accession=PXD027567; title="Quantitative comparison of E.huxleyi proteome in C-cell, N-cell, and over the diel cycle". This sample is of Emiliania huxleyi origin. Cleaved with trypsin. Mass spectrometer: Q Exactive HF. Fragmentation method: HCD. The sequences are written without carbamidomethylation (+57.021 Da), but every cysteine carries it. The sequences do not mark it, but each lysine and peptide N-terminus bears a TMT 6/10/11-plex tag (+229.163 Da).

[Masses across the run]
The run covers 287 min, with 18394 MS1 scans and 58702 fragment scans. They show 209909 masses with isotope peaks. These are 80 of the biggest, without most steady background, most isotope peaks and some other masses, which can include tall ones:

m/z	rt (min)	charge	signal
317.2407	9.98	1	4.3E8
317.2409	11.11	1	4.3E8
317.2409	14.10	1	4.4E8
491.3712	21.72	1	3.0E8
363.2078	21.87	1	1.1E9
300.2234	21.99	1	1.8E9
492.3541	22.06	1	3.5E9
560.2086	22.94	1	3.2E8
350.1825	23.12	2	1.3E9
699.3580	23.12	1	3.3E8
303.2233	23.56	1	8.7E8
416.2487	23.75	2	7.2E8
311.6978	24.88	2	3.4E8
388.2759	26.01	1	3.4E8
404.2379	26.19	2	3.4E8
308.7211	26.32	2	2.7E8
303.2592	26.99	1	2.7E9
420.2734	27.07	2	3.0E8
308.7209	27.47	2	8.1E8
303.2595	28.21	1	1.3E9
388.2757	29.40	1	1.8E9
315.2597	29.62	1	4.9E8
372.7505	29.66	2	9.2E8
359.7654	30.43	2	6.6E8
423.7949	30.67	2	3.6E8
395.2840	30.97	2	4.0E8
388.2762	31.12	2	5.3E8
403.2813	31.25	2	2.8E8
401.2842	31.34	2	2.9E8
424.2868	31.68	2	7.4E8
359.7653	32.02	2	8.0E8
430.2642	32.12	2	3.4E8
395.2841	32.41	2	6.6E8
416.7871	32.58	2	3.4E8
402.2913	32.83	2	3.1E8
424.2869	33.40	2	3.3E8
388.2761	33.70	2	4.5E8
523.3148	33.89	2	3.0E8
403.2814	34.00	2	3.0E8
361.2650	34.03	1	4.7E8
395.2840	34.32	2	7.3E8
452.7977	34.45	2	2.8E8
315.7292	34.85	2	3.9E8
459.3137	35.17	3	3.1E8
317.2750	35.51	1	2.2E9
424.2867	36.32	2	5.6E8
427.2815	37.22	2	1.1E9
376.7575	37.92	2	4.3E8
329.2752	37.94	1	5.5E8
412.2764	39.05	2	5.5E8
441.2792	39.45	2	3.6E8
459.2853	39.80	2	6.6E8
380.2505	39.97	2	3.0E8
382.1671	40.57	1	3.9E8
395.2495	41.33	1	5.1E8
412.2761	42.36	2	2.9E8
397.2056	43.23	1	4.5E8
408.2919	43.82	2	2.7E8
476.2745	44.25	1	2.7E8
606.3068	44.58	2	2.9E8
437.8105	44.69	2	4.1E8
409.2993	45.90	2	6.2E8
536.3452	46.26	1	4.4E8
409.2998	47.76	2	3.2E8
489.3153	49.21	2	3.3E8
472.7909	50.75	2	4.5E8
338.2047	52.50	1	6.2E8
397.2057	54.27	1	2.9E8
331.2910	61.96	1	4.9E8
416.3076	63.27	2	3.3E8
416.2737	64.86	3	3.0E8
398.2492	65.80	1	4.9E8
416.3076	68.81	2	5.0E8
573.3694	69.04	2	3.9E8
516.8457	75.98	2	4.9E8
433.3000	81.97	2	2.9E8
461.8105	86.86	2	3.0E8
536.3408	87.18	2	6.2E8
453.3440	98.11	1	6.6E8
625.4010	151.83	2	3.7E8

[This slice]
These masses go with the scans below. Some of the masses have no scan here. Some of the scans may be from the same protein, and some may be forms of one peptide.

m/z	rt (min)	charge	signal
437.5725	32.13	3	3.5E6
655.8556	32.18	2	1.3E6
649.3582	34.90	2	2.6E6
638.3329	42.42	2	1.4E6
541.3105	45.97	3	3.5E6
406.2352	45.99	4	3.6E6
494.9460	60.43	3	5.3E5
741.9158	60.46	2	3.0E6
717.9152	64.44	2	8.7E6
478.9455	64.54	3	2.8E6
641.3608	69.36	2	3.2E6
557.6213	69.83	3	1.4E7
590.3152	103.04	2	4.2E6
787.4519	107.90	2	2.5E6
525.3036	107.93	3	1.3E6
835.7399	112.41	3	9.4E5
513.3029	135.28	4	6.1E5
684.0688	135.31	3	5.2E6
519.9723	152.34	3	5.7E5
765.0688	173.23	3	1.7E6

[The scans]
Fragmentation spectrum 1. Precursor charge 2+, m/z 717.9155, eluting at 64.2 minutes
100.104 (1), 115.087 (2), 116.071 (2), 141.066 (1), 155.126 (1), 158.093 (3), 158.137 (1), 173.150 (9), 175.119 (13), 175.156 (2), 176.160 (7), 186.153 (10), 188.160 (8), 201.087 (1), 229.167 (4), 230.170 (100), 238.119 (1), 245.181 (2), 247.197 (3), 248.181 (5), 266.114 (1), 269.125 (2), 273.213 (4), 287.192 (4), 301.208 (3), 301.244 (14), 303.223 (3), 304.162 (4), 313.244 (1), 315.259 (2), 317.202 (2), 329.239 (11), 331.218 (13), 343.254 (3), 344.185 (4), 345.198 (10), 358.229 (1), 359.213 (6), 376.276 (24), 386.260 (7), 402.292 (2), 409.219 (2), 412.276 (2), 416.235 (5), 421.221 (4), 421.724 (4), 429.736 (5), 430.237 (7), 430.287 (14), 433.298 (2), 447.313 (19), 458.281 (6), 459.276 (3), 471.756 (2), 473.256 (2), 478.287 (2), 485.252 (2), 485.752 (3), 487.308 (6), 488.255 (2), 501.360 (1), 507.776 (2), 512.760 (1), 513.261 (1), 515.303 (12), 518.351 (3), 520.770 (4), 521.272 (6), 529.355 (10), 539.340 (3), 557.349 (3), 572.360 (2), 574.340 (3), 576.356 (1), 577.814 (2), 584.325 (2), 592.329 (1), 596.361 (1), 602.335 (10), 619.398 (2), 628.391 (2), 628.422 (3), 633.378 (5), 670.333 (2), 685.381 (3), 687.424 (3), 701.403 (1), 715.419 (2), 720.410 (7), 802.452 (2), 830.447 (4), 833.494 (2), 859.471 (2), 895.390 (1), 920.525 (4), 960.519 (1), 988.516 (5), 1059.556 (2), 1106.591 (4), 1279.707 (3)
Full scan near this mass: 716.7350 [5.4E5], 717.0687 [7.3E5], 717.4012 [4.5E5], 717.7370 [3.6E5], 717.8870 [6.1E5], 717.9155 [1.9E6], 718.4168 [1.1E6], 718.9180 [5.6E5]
Identified fragments: 376.28 is y1 +K, 447.31 is y2 +A, 576.36 is y3 +E, 633.38 is y4 +G, 720.41 is y5 +S, 833.49 is y6 +I, 920.53 is y7 +S, 1106.59 is y9 +GE, 329.24 is b1 +V, 386.26 is b2 +G, 515.30 is b3 +E, 602.34 is b4 +S, 715.42 is b5 +I, 802.45 is b6 +S, 859.47 is b7 +G, 988.52 is b8 +E, 1059.56 is b9 +A, 430.29 is y2-NH3, 584.33 is b4-H2O, 301.24 is a1, 487.31 is a3, 574.34 is a4, 687.42 is a5, 960.52 is a8, 230.17 is tag ion
ID: VGESISGEAK
Match confidence: firm
Source protein: a variant or close relative of Uncharacterized protein (EMIHUDRAFT_100149, R1CYF0)

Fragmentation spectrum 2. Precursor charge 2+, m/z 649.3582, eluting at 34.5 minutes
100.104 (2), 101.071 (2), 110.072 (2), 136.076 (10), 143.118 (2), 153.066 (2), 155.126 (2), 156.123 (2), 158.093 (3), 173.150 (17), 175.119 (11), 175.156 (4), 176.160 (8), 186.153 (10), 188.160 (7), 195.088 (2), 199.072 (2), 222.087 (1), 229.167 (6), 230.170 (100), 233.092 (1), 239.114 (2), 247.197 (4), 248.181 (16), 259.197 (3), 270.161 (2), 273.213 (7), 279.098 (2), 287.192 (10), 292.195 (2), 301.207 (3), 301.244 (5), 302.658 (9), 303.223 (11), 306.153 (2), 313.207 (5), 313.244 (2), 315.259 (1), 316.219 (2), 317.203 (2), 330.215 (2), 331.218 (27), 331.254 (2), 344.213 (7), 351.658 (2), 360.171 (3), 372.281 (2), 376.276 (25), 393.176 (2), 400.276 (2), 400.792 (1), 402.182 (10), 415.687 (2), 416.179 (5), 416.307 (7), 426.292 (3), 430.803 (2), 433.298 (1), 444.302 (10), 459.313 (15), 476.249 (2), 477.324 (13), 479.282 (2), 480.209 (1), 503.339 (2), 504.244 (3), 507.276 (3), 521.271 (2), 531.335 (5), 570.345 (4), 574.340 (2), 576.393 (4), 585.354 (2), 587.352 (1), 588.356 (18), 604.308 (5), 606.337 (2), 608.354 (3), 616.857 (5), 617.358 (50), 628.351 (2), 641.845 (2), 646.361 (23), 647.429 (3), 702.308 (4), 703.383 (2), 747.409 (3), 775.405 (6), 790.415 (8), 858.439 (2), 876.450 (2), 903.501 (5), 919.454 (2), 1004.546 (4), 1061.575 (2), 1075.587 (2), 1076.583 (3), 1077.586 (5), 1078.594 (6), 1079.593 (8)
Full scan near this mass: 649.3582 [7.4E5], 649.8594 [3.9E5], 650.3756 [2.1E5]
Identified fragments: 376.28 is y1 +K, 331.22 is b1 +T, 444.30 is b2 +I, 531.34 is b3 +S, 646.36 is b4 +D, 775.41 is b5 +E, 459.31 is y2-CH4SO, 588.36 is y3-CH4SO, 703.38 is y4-CH4SO, 790.42 is y5-CH4SO, 903.50 is y6-CH4SO, 426.29 is b2-H2O, 628.35 is b4-H2O, 858.44 is b6-CH4SO, 303.22 is a1, 416.31 is a2, 503.34 is a3, 747.41 is a5, 617.36 is precursor-CH4SO++, 230.17 is tag ion
ID: TISDEM(ox)K
Match confidence: firm
Source protein: Uncharacterized protein (EMIHUDRAFT_100149, R1CYF0)

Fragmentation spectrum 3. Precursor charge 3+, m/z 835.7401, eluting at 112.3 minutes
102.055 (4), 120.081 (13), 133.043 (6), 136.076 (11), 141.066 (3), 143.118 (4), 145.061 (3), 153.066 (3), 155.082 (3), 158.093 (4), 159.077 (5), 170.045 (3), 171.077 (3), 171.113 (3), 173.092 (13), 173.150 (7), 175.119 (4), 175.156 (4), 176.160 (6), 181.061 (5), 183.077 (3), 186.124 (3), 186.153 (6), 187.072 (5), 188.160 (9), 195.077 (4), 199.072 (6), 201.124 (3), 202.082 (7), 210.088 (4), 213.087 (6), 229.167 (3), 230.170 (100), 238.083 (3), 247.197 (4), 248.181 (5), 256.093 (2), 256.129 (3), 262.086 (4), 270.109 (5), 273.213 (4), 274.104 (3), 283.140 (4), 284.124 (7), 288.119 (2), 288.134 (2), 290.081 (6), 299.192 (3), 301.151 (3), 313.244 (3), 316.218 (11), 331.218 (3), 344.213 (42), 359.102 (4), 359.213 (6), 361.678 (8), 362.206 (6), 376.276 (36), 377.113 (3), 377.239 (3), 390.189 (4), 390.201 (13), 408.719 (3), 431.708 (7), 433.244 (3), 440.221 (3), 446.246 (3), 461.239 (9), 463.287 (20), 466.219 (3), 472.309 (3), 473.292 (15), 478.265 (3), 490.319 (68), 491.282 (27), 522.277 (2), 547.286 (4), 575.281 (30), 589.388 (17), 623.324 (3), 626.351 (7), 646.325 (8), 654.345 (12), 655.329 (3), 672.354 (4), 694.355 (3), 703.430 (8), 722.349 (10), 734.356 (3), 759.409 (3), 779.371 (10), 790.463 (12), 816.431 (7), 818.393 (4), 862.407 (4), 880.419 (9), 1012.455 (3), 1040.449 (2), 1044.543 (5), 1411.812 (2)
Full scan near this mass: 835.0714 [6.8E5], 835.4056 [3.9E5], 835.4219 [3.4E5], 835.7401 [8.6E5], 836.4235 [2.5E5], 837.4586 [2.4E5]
Identified fragments: 376.28 is y1 +K, 490.32 is y2 +N, 589.39 is y3 +V, 703.43 is y4 +N, 790.46 is y5 +S, 390.20 is b1 +C, 461.24 is b2 +A, 575.28 is b3 +N, 722.35 is b4 +F, 779.37 is b5 +G, 880.42 is b6 +T, 1040.45 is b7 +C, 472.31 is y2-H2O, 473.29 is y2-NH3, 862.41 is b6-H2O, 362.21 is a1, 433.24 is a2, 547.29 is a3, 694.36 is a4, 1012.46 is a7, 256.09 is internal-ESG-H2O, 270.11 is internal-GET-H2O, 274.10 is internal-ESG, 283.14 is internal-SNV-H2O, 288.12 is internal-GET, 301.15 is internal-SNV, 359.10 is internal-CES-H2O, 377.11 is internal-CES, 102.06 is imm(E), 120.08 is imm(F), 133.04 is imm(C(cam)), 230.17 is tag ion
ID: CANFGTCESGETGLSNVNK via the M+2 peak
Match confidence: firm
Source protein: Uncharacterized protein (EMIHUDRAFT_100149, R1CYF0)

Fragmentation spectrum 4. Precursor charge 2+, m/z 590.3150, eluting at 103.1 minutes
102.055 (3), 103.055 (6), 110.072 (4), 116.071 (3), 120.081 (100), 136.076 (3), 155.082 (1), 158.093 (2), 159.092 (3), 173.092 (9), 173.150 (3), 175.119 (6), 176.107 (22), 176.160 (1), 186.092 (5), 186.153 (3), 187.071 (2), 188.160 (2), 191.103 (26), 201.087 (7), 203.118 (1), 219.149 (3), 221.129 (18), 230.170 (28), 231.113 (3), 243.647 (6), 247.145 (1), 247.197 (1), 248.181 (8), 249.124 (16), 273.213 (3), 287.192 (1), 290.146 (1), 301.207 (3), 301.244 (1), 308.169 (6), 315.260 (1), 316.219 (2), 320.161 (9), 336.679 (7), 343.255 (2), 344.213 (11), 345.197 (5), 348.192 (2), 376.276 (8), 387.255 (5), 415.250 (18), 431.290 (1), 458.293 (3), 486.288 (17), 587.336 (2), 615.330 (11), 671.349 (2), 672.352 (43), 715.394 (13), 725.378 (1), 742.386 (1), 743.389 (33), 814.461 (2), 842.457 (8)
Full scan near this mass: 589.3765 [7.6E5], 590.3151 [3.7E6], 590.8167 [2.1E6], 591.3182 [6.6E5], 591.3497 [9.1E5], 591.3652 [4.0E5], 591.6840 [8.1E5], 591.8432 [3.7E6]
Identified fragments: 191.10 is y2 +TA, 344.21 is b1 +N, 415.25 is b2 +A, 486.29 is b3 +A, 615.33 is b4 +E, 672.35 is b5 +G, 743.39 is b6 +A, 842.46 is b7 +V, 173.09 is y2-H2O, 320.16 is y3-H2O, 725.38 is b6-H2O, 316.22 is a1, 387.26 is a2, 458.29 is a3, 587.34 is a4, 715.39 is a6, 814.46 is a7, 187.07 is internal-EG, 201.09 is internal-AE, 219.15 is internal-VF-CO, 221.13 is internal-FT-CO, 231.11 is internal-FT-H2O, 247.15 is internal-VF, 249.12 is internal-FT, 348.19 is internal-VFT, 102.06 is imm(E), 120.08 is imm(F), 230.17 is tag ion
ID: NAAEGAVFTA
Match confidence: firm
Source protein: Uncharacterized protein (EMIHUDRAFT_100149, R1CYF0)

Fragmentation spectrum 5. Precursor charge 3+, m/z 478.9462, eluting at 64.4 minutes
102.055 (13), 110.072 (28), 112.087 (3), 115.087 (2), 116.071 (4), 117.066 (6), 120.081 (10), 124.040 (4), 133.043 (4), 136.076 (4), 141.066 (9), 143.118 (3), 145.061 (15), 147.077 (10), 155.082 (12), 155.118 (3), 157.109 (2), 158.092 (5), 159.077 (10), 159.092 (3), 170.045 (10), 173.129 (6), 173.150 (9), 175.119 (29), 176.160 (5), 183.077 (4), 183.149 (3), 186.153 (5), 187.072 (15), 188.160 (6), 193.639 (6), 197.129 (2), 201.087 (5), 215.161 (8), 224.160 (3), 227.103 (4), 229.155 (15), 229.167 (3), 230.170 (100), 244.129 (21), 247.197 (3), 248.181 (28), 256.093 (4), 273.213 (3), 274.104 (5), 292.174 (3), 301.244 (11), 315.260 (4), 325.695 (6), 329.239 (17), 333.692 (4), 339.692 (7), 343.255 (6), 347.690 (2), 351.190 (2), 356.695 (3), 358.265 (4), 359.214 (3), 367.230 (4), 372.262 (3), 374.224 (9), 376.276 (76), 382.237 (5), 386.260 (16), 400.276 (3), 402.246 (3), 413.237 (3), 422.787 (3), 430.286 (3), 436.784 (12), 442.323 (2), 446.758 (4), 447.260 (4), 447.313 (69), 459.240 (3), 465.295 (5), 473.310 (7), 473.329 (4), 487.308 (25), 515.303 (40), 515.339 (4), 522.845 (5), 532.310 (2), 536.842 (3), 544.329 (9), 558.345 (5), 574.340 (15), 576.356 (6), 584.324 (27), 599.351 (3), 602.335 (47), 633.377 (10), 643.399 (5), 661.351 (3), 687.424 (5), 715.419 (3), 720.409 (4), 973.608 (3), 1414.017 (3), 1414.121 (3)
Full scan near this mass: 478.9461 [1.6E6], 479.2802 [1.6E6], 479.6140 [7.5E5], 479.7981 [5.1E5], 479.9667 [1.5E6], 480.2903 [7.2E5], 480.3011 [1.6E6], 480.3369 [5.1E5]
Same neutral mass as scan 1, in a different charge state and at about the same time. Recurring here: that scan's b3, b4, b5, y1, y2, y3, y4 and y5.
Identified fragments: 376.28 is y1 +K, 447.31 is y2 +A, 224.16 is y2++, 576.36 is y3 +E, 633.38 is y4 +G, 720.41 is y5 +S, 329.24 is b1 +V, 386.26 is b2 +G, 515.30 is b3 +E, 602.34 is b4 +S, 715.42 is b5 +I, 430.29 is y2-NH3, 558.35 is y3-H2O, 584.32 is b4-H2O, 301.24 is a1, 358.27 is a2, 487.31 is a3, 574.34 is a4, 687.42 is a5, 256.09 is internal-GES-H2O, 274.10 is internal-GES, 102.06 is imm(E), 230.17 is tag ion
ID: VGESISGEAK
Match confidence: firm
Source protein: a variant or close relative of Uncharacterized protein (EMIHUDRAFT_100149, R1CYF0)

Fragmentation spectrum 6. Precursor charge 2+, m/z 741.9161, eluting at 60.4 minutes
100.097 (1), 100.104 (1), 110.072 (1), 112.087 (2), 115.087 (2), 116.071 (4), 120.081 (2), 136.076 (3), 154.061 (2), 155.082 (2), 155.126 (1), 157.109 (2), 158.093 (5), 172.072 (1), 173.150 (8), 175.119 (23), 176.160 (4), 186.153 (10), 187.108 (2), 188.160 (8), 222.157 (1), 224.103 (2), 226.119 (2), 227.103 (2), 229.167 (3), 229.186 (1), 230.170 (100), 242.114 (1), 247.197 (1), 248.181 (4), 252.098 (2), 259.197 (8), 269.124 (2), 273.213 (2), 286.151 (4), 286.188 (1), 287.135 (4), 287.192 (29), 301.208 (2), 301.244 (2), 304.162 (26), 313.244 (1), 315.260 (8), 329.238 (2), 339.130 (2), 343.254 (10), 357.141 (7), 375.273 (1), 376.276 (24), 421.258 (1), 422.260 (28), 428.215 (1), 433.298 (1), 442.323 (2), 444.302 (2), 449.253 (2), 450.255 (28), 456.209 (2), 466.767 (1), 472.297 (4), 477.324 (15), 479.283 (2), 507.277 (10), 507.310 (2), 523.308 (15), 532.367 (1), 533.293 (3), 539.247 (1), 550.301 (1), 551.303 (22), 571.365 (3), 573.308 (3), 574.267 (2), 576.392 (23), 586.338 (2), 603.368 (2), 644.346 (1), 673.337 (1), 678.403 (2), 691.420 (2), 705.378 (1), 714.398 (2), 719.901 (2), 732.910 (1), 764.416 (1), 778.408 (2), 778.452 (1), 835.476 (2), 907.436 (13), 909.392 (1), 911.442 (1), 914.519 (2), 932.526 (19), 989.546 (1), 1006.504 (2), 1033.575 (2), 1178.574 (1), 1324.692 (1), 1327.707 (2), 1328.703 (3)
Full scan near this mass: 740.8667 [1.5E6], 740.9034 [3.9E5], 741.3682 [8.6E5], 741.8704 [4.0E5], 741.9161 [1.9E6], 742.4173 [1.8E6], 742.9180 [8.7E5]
Identified fragments: 376.28 is y1 +K, 477.32 is y2 +T, 576.39 is y3 +V, 691.42 is y4 +D, 778.45 is y5 +S, 835.48 is y6 +G, 932.53 is y7 +P, 466.77 is y7++, 1033.58 is y8 +T, 287.19 is b1 +G, 450.26 is b2 +Y, 551.30 is b3 +T, 705.38 is b5 +PG, 907.44 is b7 +SD, 1006.50 is b8 +V, 914.52 is y7-H2O, 533.29 is b3-H2O, 259.20 is a1, 422.26 is a2, 523.31 is a3, 732.91 is precursor-H2O++, 155.08 is internal-PG, 224.10 is internal-PGS-H2O, 242.11 is internal-PGS, 357.14 is internal-PGSD, 456.21 is internal-PGSDV, 136.08 is imm(Y), 230.17 is tag ion
ID: GYTPGSDVTK
Match confidence: firm
Source protein: Uncharacterized protein (EMIHUDRAFT_100149, R1CYF0)

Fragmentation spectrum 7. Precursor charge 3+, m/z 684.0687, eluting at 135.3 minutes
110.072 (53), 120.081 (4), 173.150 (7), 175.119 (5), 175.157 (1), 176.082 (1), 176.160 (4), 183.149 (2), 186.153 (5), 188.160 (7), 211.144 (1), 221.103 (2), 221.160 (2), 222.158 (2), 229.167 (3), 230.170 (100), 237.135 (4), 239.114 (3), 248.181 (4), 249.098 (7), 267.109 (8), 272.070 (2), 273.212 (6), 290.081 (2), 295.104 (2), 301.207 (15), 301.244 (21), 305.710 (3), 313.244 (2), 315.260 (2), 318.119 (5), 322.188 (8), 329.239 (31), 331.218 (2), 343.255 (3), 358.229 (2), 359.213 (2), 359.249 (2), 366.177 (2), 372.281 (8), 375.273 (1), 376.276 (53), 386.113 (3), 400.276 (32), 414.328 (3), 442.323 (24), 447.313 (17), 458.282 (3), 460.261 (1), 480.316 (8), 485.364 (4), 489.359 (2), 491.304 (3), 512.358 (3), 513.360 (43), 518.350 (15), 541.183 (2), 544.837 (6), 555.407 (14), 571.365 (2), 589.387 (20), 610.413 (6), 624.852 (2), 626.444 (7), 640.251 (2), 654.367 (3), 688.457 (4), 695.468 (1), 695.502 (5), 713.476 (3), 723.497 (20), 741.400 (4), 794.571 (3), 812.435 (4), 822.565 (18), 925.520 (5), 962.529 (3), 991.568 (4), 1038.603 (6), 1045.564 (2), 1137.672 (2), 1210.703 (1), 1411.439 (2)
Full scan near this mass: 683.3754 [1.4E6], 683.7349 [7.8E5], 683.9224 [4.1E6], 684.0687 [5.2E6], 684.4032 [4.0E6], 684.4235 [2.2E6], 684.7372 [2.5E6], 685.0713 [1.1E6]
Identified fragments: 376.28 is y1 +K, 447.31 is y2 +A, 518.35 is y3 +A, 589.39 is y4 +A, 688.46 is y5 +V, 962.53 is y7 +CN, 301.21 is b1 +A, 400.28 is b2 +V, 513.36 is b3 +L, 610.41 is b4 +P, 723.50 is b5 +L, 822.57 is b6 +V, 480.32 is b7++ +H, 544.84 is b8++ +E, 624.85 is b9++ +C, 359.25 is y1-NH3, 273.21 is a1, 372.28 is a2, 485.36 is a3, 695.50 is a5, 794.57 is a6, 183.15 is internal-LP-CO, 211.14 is internal-LP, 237.14 is internal-VH, 239.11 is internal-HE-CO, 249.10 is internal-HE-H2O, 267.11 is internal-HE, 272.07 is internal-EC-H2O, 290.08 is internal-EC, 366.18 is internal-VHE, 541.18 is internal-HECN, 110.07 is imm(H), 230.17 is tag ion
ID: AVLPLVHECNVAAAK
Match confidence: firm
Source protein: Uncharacterized protein (EMIHUDRAFT_100149, R1CYF0)

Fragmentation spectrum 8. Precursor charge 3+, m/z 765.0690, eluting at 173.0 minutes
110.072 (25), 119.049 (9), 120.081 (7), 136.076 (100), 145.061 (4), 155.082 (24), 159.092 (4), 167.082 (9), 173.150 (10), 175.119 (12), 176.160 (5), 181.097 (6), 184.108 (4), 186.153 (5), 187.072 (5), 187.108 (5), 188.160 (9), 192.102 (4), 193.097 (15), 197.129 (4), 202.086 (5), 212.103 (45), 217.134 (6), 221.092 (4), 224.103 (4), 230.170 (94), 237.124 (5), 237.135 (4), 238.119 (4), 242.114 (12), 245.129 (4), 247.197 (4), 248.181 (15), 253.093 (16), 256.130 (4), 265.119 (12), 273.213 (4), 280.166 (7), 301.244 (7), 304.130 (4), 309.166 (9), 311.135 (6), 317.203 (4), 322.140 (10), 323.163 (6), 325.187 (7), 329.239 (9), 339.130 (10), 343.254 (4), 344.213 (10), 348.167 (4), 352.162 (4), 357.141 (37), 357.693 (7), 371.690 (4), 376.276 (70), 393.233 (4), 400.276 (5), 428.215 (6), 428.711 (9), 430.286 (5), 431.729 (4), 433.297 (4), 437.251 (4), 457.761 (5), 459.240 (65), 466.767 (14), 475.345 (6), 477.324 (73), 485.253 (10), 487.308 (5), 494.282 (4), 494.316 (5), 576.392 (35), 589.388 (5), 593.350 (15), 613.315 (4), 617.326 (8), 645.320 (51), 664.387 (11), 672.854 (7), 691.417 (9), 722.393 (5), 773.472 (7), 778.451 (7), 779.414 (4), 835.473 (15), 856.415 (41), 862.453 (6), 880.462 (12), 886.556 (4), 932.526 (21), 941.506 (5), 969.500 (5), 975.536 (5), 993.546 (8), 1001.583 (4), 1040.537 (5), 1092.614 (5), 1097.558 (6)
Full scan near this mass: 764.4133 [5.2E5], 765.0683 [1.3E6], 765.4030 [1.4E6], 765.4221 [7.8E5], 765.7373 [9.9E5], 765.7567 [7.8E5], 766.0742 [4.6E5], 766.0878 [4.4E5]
Relative to scan 6, the neutral mass is about 810.37 Da heavier. Recurring here: scan 6's y1, y2, y3, y4, y5, y6, y7 and y7++. Shifted by that mass: scan 6's b1 to 1097.56 (b8 here).
Identified fragments: 376.28 is y1 +K, 477.32 is y2 +T, 576.39 is y3 +V, 691.42 is y4 +D, 778.45 is y5 +S, 835.47 is y6 +G, 932.53 is y7 +P, 466.77 is y7++, 344.21 is b1 +N, 459.24 is b2 +D, 645.32 is b3 +W, 856.42 is b5 +PN, 969.50 is b6 +I, 1040.54 is b7 +A, 1097.56 is b8 +G, 457.76 is y7-H2O++, 617.33 is a3, 941.51 is a6, 145.06 is internal-GS, 155.08 is internal-PG, 184.11 is internal-PN-CO, 193.10 is internal-GY-CO, 212.10 is internal-PN, 221.09 is internal-GY, 224.10 is internal-PGS-H2O, 237.12 is internal-YT-CO, 238.12 is internal-TPG-H2O, 242.11 is internal-PGS, 256.13 is internal-TPG, 265.12 is internal-YT, 304.13 is internal-GYT-H2O, 322.14 is internal-GYT, 325.19 is internal-PNI, 357.14 is internal-PGSD, 136.08 is imm(Y), 159.09 is imm(W), 230.17 is tag ion
ID: NDWPNIAGYTPGSDVTK
Match confidence: firm
Source protein: Uncharacterized protein (EMIHUDRAFT_100149, R1CYF0)

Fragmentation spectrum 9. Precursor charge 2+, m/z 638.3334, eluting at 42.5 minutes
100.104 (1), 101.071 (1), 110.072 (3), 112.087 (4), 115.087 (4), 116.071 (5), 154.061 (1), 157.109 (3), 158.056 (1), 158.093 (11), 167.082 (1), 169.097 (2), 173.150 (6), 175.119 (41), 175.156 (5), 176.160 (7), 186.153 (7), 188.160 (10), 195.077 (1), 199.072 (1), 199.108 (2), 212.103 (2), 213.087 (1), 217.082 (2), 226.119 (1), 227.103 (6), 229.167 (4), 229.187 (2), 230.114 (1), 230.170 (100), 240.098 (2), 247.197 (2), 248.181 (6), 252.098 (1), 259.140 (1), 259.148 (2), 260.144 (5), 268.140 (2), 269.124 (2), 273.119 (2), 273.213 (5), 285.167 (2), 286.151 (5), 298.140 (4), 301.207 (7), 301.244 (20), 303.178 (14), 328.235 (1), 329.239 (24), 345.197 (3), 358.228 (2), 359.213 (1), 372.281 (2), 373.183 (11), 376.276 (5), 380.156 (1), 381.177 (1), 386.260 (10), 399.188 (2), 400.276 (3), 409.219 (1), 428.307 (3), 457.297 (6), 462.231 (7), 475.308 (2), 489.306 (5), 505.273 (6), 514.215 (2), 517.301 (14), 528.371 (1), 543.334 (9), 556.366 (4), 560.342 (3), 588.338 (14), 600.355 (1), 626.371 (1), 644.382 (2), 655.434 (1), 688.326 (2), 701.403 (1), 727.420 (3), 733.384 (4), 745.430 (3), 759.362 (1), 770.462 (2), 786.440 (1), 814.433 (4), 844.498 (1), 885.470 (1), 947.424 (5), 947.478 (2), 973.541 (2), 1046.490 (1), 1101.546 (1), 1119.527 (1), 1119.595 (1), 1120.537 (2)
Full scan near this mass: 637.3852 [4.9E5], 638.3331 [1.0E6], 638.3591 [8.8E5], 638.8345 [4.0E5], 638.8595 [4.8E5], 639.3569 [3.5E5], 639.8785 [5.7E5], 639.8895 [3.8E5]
Identified fragments: 175.12 is y1 +R, 462.23 is y4 +ATD, 688.33 is y6 +PE, 759.36 is y7 +A, 947.42 is y9 +GM, 329.24 is b1 +V, 386.26 is b2 +G, 517.30 is b3 +M, 588.34 is b4 +A, 814.43 is b6 +PE, 885.47 is b7 +A, 1101.55 is b9 +TD, 157.11 is y1-H2O, 158.09 is y1-NH3, 273.12 is y2-NH3, 373.18 is y3-H2O, 301.24 is a1, 489.31 is a3, 560.34 is a4, 786.44 is a6, 298.14 is internal-APE, 399.19 is internal-PEAT, 514.22 is internal-PEATD, 112.09 is imm(R-NH3), 230.17 is tag ion
ID: VGMAPEATDR
Match confidence: firm
Source protein: Uncharacterized protein (EMIHUDRAFT_100149, R1CYF0)

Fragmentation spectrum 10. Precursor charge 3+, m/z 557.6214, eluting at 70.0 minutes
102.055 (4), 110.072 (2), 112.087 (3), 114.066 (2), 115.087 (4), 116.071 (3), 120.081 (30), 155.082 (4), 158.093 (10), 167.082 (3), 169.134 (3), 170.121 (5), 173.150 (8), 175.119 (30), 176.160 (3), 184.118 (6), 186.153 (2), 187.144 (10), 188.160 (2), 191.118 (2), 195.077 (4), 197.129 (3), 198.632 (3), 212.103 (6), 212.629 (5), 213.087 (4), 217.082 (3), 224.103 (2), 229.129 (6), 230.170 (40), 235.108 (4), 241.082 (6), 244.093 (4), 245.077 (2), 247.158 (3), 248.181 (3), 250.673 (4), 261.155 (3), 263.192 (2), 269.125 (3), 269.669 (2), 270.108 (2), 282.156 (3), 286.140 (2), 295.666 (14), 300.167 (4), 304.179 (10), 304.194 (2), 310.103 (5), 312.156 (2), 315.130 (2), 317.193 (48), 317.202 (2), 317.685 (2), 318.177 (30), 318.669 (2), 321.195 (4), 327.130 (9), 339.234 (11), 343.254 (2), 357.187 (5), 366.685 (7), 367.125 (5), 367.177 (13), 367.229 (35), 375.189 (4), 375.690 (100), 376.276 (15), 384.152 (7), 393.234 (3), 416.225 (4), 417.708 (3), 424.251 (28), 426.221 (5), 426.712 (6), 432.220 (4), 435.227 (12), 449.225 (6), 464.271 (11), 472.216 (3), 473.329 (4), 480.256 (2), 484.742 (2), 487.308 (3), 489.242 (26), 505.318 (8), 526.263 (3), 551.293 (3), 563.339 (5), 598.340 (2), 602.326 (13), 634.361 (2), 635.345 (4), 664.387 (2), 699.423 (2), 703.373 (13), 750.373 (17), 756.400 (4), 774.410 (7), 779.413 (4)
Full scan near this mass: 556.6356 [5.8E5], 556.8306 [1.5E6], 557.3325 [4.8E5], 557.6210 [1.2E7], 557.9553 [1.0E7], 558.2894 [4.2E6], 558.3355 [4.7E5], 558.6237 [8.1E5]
Identified fragments: 175.12 is y1 +R, 317.19 is y3 +AA, 432.22 is y4 +D, 489.24 is y5 +G, 602.33 is y6 +L, 703.37 is y7 +T, 774.41 is y8 +A, 367.23 is b1 +H, 184.12 is b1++, 424.25 is b2 +G, 212.63 is b2++, 261.16 is b3++ +P, 635.35 is b4 +N, 318.18 is b4++, 750.37 is b5 +D, 375.69 is b5++, 449.23 is b6++ +F, 484.74 is b7++ +A, 158.09 is y1-NH3, 229.13 is y2-NH3, 300.17 is y3-NH3, 472.22 is y5-NH3, 756.40 is y8-H2O, 366.69 is b5-H2O++, 367.18 is b5-NH3++, 526.26 is b8-H2O++, 339.23 is a1, 155.08 is internal-GP, 212.10 is internal-PN, 244.09 is internal-GDA, 269.13 is internal-GPN, 286.14 is internal-LGD, 315.13 is internal-GDAA, 327.13 is internal-PND, 384.15 is internal-GPND, 110.07 is imm(H), 112.09 is imm(R-NH3), 120.08 is imm(F), 230.17 is tag ion
ID: HGPNDFATLGDAAR
Match confidence: firm
Source protein: Uncharacterized protein (EMIHUDRAFT_100149, R1CYF0)

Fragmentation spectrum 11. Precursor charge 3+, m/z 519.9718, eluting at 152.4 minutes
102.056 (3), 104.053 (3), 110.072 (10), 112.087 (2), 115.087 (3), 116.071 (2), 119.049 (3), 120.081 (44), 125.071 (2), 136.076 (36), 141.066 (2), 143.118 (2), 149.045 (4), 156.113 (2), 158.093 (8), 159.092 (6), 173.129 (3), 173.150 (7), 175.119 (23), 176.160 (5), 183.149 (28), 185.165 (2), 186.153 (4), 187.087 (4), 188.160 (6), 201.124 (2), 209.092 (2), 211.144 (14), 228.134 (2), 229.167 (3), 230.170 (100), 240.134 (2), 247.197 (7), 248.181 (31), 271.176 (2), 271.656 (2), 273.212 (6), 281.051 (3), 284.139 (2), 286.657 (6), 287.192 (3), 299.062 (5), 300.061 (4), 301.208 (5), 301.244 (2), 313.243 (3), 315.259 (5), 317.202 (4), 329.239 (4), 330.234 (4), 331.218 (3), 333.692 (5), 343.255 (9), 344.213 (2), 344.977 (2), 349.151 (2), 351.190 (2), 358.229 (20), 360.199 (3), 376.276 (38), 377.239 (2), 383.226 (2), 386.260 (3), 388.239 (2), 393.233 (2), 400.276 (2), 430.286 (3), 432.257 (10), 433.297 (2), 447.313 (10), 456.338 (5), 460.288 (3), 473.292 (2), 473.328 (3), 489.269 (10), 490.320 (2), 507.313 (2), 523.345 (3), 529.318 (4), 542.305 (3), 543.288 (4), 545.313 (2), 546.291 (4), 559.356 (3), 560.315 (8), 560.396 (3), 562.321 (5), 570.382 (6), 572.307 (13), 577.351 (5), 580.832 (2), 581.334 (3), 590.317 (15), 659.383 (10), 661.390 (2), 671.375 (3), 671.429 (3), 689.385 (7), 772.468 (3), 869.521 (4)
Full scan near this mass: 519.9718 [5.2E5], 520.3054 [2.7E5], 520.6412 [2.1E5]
Identified fragments: 175.12 is y1 +R, 432.26 is y4 +GSL, 560.32 is y5 +Q, 659.38 is y6 +V, 772.47 is y7 +L, 869.52 is y8 +P, 358.23 is b1 +Q, 489.27 is b2 +M, 590.32 is b3 +T, 689.39 is b4 +V, 158.09 is y1-NH3, 271.18 is y2-NH3, 542.31 is y5-H2O, 543.29 is y5-NH3, 271.66 is y5-H2O++, 572.31 is b3-H2O, 671.38 is b4-H2O, 330.23 is a1, 562.32 is a3, 661.39 is a4, 104.05 is imm(M), 112.09 is imm(R-NH3), 230.17 is tag ion
ID: QMTVPLVQGSLR
Match confidence: firm
Source protein: Uncharacterized protein (EMIHUDRAFT_100149, R1CYF0)

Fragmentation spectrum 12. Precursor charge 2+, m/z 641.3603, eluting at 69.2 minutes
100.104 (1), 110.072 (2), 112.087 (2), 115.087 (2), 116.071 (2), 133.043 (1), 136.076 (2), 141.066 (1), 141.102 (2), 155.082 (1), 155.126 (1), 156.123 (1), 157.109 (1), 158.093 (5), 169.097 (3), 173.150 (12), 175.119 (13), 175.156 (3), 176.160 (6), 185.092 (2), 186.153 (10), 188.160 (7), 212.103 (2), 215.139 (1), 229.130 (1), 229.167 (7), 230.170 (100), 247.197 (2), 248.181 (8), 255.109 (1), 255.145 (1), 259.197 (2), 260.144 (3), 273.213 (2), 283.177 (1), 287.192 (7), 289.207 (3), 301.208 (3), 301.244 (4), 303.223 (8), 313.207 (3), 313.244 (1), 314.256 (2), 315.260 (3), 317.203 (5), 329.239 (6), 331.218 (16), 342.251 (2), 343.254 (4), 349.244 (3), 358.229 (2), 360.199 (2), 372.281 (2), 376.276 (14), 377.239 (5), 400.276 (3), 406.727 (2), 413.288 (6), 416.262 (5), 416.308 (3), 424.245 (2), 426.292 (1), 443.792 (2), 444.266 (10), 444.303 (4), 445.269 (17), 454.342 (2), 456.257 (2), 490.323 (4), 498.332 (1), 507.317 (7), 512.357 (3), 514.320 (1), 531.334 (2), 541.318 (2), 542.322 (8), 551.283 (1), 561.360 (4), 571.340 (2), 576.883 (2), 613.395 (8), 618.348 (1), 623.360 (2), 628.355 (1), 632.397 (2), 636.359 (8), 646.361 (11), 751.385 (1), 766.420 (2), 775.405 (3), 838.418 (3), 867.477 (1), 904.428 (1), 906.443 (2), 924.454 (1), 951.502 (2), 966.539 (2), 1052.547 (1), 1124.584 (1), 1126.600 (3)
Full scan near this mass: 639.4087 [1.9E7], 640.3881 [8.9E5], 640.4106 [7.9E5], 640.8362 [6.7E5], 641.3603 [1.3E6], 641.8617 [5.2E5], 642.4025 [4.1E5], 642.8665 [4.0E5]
Relative to scan 2, the neutral mass is about 16.00 Da lighter. The peaks in common include scan 2's b1, b2, b3, b4, b5 and y1.
Identified fragments: 376.28 is y1 +K, 507.32 is y2 +M, 636.36 is y3 +E, 751.39 is y4 +D, 838.42 is y5 +S, 951.50 is y6 +I, 331.22 is b1 +T, 444.30 is b2 +I, 531.33 is b3 +S, 646.36 is b4 +D, 775.41 is b5 +E, 906.44 is b6 +M, 618.35 is y3-H2O, 426.29 is b2-H2O, 628.36 is b4-H2O, 303.22 is a1, 416.31 is a2, 230.17 is tag ion
ID: TISDEMK
Match confidence: firm
Source protein: Uncharacterized protein (EMIHUDRAFT_100149, R1CYF0)

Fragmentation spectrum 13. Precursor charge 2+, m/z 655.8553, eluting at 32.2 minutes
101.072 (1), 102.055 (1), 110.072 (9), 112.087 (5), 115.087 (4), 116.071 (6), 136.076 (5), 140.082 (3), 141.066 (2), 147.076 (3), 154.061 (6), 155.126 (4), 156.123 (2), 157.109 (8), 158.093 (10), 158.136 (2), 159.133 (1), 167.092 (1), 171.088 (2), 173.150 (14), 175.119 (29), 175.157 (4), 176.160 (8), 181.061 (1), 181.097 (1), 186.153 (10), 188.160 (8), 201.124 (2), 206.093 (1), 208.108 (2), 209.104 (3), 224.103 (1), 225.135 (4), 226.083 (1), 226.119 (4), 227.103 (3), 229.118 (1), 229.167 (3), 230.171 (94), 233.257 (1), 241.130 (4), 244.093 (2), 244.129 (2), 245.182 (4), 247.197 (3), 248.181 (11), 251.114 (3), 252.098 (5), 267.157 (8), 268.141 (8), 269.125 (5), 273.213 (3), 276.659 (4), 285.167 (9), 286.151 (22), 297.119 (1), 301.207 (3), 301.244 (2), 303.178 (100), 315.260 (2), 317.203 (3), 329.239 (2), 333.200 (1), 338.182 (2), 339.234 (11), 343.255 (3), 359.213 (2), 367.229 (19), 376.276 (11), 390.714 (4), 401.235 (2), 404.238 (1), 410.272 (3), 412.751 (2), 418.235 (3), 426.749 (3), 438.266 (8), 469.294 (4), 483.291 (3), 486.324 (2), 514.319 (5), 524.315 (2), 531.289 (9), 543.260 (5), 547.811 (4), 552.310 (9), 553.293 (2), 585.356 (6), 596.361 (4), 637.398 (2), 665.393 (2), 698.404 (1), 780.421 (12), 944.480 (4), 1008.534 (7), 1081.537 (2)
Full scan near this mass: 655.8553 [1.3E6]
Identified fragments: 175.12 is y1 +R, 303.18 is y2 +Q, 531.29 is y4 +LD, 944.48 is y8, 367.23 is b1 +H, 438.27 is b2 +A, 552.31 is b3 +N, 665.39 is b4 +L, 333.20 is b4++, 780.42 is b5 +D, 390.71 is b5++, 1008.53 is b7 +LD, 157.11 is y1-H2O, 158.09 is y1-NH3, 285.17 is y2-H2O, 286.15 is y2-NH3, 339.23 is a1, 410.27 is a2, 524.32 is a3, 637.40 is a4, 201.12 is internal-LD-CO, 229.12 is internal-LD, 244.09 is internal-DQ, 101.07 is imm(Q), 110.07 is imm(H), 112.09 is imm(R-NH3), 230.17 is tag ion
ID: HANLDLDQR
Match confidence: firm
Source protein: Uncharacterized protein (EMIHUDRAFT_100149, R1CYF0)

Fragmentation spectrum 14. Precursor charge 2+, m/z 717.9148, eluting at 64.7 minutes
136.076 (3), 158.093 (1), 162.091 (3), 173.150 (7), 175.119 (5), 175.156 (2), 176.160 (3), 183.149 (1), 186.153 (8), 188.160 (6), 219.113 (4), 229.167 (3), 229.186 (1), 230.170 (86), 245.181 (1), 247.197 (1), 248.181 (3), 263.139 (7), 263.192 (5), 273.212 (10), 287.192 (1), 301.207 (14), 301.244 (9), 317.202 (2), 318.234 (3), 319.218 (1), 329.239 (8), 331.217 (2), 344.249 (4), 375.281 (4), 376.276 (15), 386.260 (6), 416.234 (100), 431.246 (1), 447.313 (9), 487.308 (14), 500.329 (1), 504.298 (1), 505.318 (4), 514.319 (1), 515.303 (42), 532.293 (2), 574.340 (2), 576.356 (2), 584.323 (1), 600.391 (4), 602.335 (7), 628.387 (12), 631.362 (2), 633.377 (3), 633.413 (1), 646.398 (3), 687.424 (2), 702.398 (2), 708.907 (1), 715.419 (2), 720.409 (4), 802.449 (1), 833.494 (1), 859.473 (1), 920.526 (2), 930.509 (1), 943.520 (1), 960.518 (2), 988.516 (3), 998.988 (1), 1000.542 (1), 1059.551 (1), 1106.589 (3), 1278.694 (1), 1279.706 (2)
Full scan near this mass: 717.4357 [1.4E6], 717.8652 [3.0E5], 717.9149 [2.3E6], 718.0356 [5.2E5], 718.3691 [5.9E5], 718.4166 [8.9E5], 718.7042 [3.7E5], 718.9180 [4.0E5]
The same precursor as scan 1. Recurring here: that scan's y1, y2, y3, y4, y5, y6, y7 and y9.
Identified fragments: 376.28 is y1 +K, 447.31 is y2 +A, 576.36 is y3 +E, 633.38 is y4 +G, 720.41 is y5 +S, 833.49 is y6 +I, 920.53 is y7 +S, 1106.59 is y9 +GE, 329.24 is b1 +V, 386.26 is b2 +G, 515.30 is b3 +E, 602.34 is b4 +S, 715.42 is b5 +I, 802.45 is b6 +S, 859.47 is b7 +G, 988.52 is b8 +E, 1059.55 is b9 +A, 702.40 is y5-H2O, 584.32 is b4-H2O, 301.24 is a1, 487.31 is a3, 574.34 is a4, 687.42 is a5, 960.52 is a8, 708.91 is precursor-H2O++, 230.17 is tag ion
ID: VGESISGEAK
Match confidence: firm
Source protein: a variant or close relative of Uncharacterized protein (EMIHUDRAFT_100149, R1CYF0)

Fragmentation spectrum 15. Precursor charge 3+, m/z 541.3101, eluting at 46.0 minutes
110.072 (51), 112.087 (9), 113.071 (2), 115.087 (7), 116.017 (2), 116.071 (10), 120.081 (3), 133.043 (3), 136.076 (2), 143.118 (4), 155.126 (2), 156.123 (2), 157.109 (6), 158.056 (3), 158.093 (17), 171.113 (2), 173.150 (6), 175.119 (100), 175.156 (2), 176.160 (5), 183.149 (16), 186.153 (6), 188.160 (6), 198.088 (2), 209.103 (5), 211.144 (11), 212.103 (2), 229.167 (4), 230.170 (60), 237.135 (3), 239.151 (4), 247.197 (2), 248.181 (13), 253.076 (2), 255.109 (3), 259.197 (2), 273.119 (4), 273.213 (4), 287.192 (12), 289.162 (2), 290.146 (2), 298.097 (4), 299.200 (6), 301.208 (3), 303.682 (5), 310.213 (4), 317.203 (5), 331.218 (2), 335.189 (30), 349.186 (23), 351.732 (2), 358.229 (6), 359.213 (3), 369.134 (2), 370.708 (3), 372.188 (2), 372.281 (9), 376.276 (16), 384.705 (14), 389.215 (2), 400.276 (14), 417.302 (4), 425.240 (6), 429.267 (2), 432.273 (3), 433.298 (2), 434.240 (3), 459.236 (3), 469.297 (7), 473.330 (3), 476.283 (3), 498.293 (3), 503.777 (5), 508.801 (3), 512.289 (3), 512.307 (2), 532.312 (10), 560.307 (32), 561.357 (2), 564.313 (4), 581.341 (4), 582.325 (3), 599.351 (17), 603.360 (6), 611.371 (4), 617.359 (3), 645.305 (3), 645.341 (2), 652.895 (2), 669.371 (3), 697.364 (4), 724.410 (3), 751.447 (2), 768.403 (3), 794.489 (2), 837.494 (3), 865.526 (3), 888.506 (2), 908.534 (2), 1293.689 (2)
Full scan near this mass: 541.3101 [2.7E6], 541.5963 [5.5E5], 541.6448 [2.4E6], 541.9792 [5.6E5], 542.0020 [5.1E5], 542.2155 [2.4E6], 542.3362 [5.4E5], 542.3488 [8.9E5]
Identified fragments: 175.12 is y1 +R, 290.15 is y2 +D, 389.22 is y3 +V, 599.35 is y5 +PI, 287.19 is b1 +G, 400.28 is b2 +L, 560.31 is b3 +C, 697.36 is b4 +H, 349.19 is b4++, 768.40 is b5 +A, 384.71 is b5++, 434.24 is b6++ +V, 512.29 is b7++ +R, 617.36 is b9++ +PI, 724.41 is b11++ +VD, 157.11 is y1-H2O, 158.09 is y1-NH3, 273.12 is y2-NH3, 372.19 is y3-NH3, 581.34 is y5-H2O, 582.33 is y5-NH3, 837.49 is y7-NH3, 908.53 is y8-NH3, 503.78 is b7-NH3++, 259.20 is a1, 372.28 is a2, 532.31 is a3, 669.37 is a4, 143.12 is internal-AV-CO, 171.11 is internal-AV, 183.15 is internal-PI-CO, 209.10 is internal-HA, 211.14 is internal-PI, 298.10 is internal-CH, 310.21 is internal-PIV, 369.13 is internal-CHA, 425.24 is internal-PIVD, 110.07 is imm(H), 112.09 is imm(R-NH3), 133.04 is imm(C(cam)), 230.17 is tag ion
ID: GLCHAVRPIVDR
Match confidence: firm
Source protein: Uncharacterized protein (EMIHUDRAFT_100149, R1CYF0)

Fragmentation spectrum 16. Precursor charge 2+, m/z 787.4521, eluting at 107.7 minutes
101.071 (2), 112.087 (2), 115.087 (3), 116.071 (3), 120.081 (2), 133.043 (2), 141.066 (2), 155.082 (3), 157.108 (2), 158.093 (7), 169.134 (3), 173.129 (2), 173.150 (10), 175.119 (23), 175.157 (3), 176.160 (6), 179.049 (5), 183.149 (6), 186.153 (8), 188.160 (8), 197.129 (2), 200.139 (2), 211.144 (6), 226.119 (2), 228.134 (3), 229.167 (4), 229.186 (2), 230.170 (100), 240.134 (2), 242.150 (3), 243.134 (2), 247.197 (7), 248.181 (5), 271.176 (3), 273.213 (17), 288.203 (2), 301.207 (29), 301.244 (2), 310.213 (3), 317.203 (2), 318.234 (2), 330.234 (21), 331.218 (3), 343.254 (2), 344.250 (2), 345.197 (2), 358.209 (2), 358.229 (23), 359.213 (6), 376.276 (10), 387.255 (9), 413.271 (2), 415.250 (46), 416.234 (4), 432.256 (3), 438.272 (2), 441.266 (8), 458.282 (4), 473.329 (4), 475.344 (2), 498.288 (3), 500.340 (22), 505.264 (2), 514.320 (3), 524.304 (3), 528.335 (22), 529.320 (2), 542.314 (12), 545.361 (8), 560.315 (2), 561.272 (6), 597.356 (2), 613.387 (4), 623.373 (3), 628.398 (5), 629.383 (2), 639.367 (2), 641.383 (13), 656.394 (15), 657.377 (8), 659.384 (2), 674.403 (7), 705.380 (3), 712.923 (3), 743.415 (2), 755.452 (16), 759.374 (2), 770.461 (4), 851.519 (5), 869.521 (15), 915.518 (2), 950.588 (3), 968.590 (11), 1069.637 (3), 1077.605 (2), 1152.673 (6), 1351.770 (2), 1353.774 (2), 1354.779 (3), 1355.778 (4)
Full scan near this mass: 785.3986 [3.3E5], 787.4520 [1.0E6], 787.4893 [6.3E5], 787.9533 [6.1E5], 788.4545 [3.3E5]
Relative to scan 11, this peptide measures about 16.00 Da heavier. Shared peaks include scan 11's b1, y1, y4, y5, y6 and y8. Shifted by that mass: that scan's b2 to 505.26, b4 to 705.38.
Identified fragments: 175.12 is y1 +R, 288.20 is y2 +L, 432.26 is y4 +GS, 560.32 is y5 +Q, 659.38 is y6 +V, 869.52 is y8 +PL, 968.59 is y9 +V, 1069.64 is y10 +T, 358.23 is b1 +Q, 505.26 is b2 +M(ox), 705.38 is b4 +TV, 915.52 is b6 +PL, 157.11 is y1-H2O, 158.09 is y1-NH3, 271.18 is y2-NH3, 358.21 is y3-NH3, 950.59 is y9-H2O, 1152.67 is y11-CH4SO, 441.27 is b2-CH4SO, 542.31 is b3-CH4SO, 641.38 is b4-CH4SO, 851.52 is b6-CH4SO, 330.23 is a1, 755.45 is precursor-CH4SO++, 310.21 is internal-VPL, 438.27 is internal-PLVQ, 101.07 is imm(Q), 112.09 is imm(R-NH3), 230.17 is tag ion
ID: QM(ox)TVPLVQGSLR
Match confidence: firm
Source protein: Uncharacterized protein (EMIHUDRAFT_100149, R1CYF0)

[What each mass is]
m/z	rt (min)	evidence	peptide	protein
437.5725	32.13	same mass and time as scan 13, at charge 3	HANLDLDQR	Uncharacterized protein (R1CYF0)
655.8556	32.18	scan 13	HANLDLDQR	Uncharacterized protein (R1CYF0)
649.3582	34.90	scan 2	TISDEM(ox)K	Uncharacterized protein (R1CYF0)
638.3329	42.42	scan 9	VGMAPEATDR	Uncharacterized protein (R1CYF0)
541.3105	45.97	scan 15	GLCHAVRPIVDR	Uncharacterized protein (R1CYF0)
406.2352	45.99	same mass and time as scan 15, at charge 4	GLCHAVRPIVDR	Uncharacterized protein (R1CYF0)
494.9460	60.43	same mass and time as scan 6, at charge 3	GYTPGSDVTK	Uncharacterized protein (R1CYF0)
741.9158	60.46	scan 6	GYTPGSDVTK	Uncharacterized protein (R1CYF0)
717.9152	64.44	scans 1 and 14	VGESISGEAK	a variant or close relative of Uncharacterized protein (R1CYF0)
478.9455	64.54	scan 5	VGESISGEAK	a variant or close relative of Uncharacterized protein (R1CYF0)
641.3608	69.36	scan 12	TISDEMK	Uncharacterized protein (R1CYF0)
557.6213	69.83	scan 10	HGPNDFATLGDAAR	Uncharacterized protein (R1CYF0)
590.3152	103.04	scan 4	NAAEGAVFTA	Uncharacterized protein (R1CYF0)
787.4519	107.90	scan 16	QM(ox)TVPLVQGSLR	Uncharacterized protein (R1CYF0)
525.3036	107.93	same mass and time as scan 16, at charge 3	QM(ox)TVPLVQGSLR	Uncharacterized protein (R1CYF0)
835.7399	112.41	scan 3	CANFGTCESGETGLSNVNK via the M+2 peak	Uncharacterized protein (R1CYF0)
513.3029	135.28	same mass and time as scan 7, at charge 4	AVLPLVHECNVAAAK	Uncharacterized protein (R1CYF0)
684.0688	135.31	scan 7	AVLPLVHECNVAAAK	Uncharacterized protein (R1CYF0)
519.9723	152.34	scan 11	QMTVPLVQGSLR	Uncharacterized protein (R1CYF0)
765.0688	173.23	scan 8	NDWPNIAGYTPGSDVTK	Uncharacterized protein (R1CYF0)

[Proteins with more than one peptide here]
- Scans 1, 2, 3, 4, 5, 6, 7, 8, 9, 10, 11, 12, 13, 14, 15 and 16: 12 peptides of Uncharacterized protein (EMIHUDRAFT_100149, R1CYF0) or of its close relatives.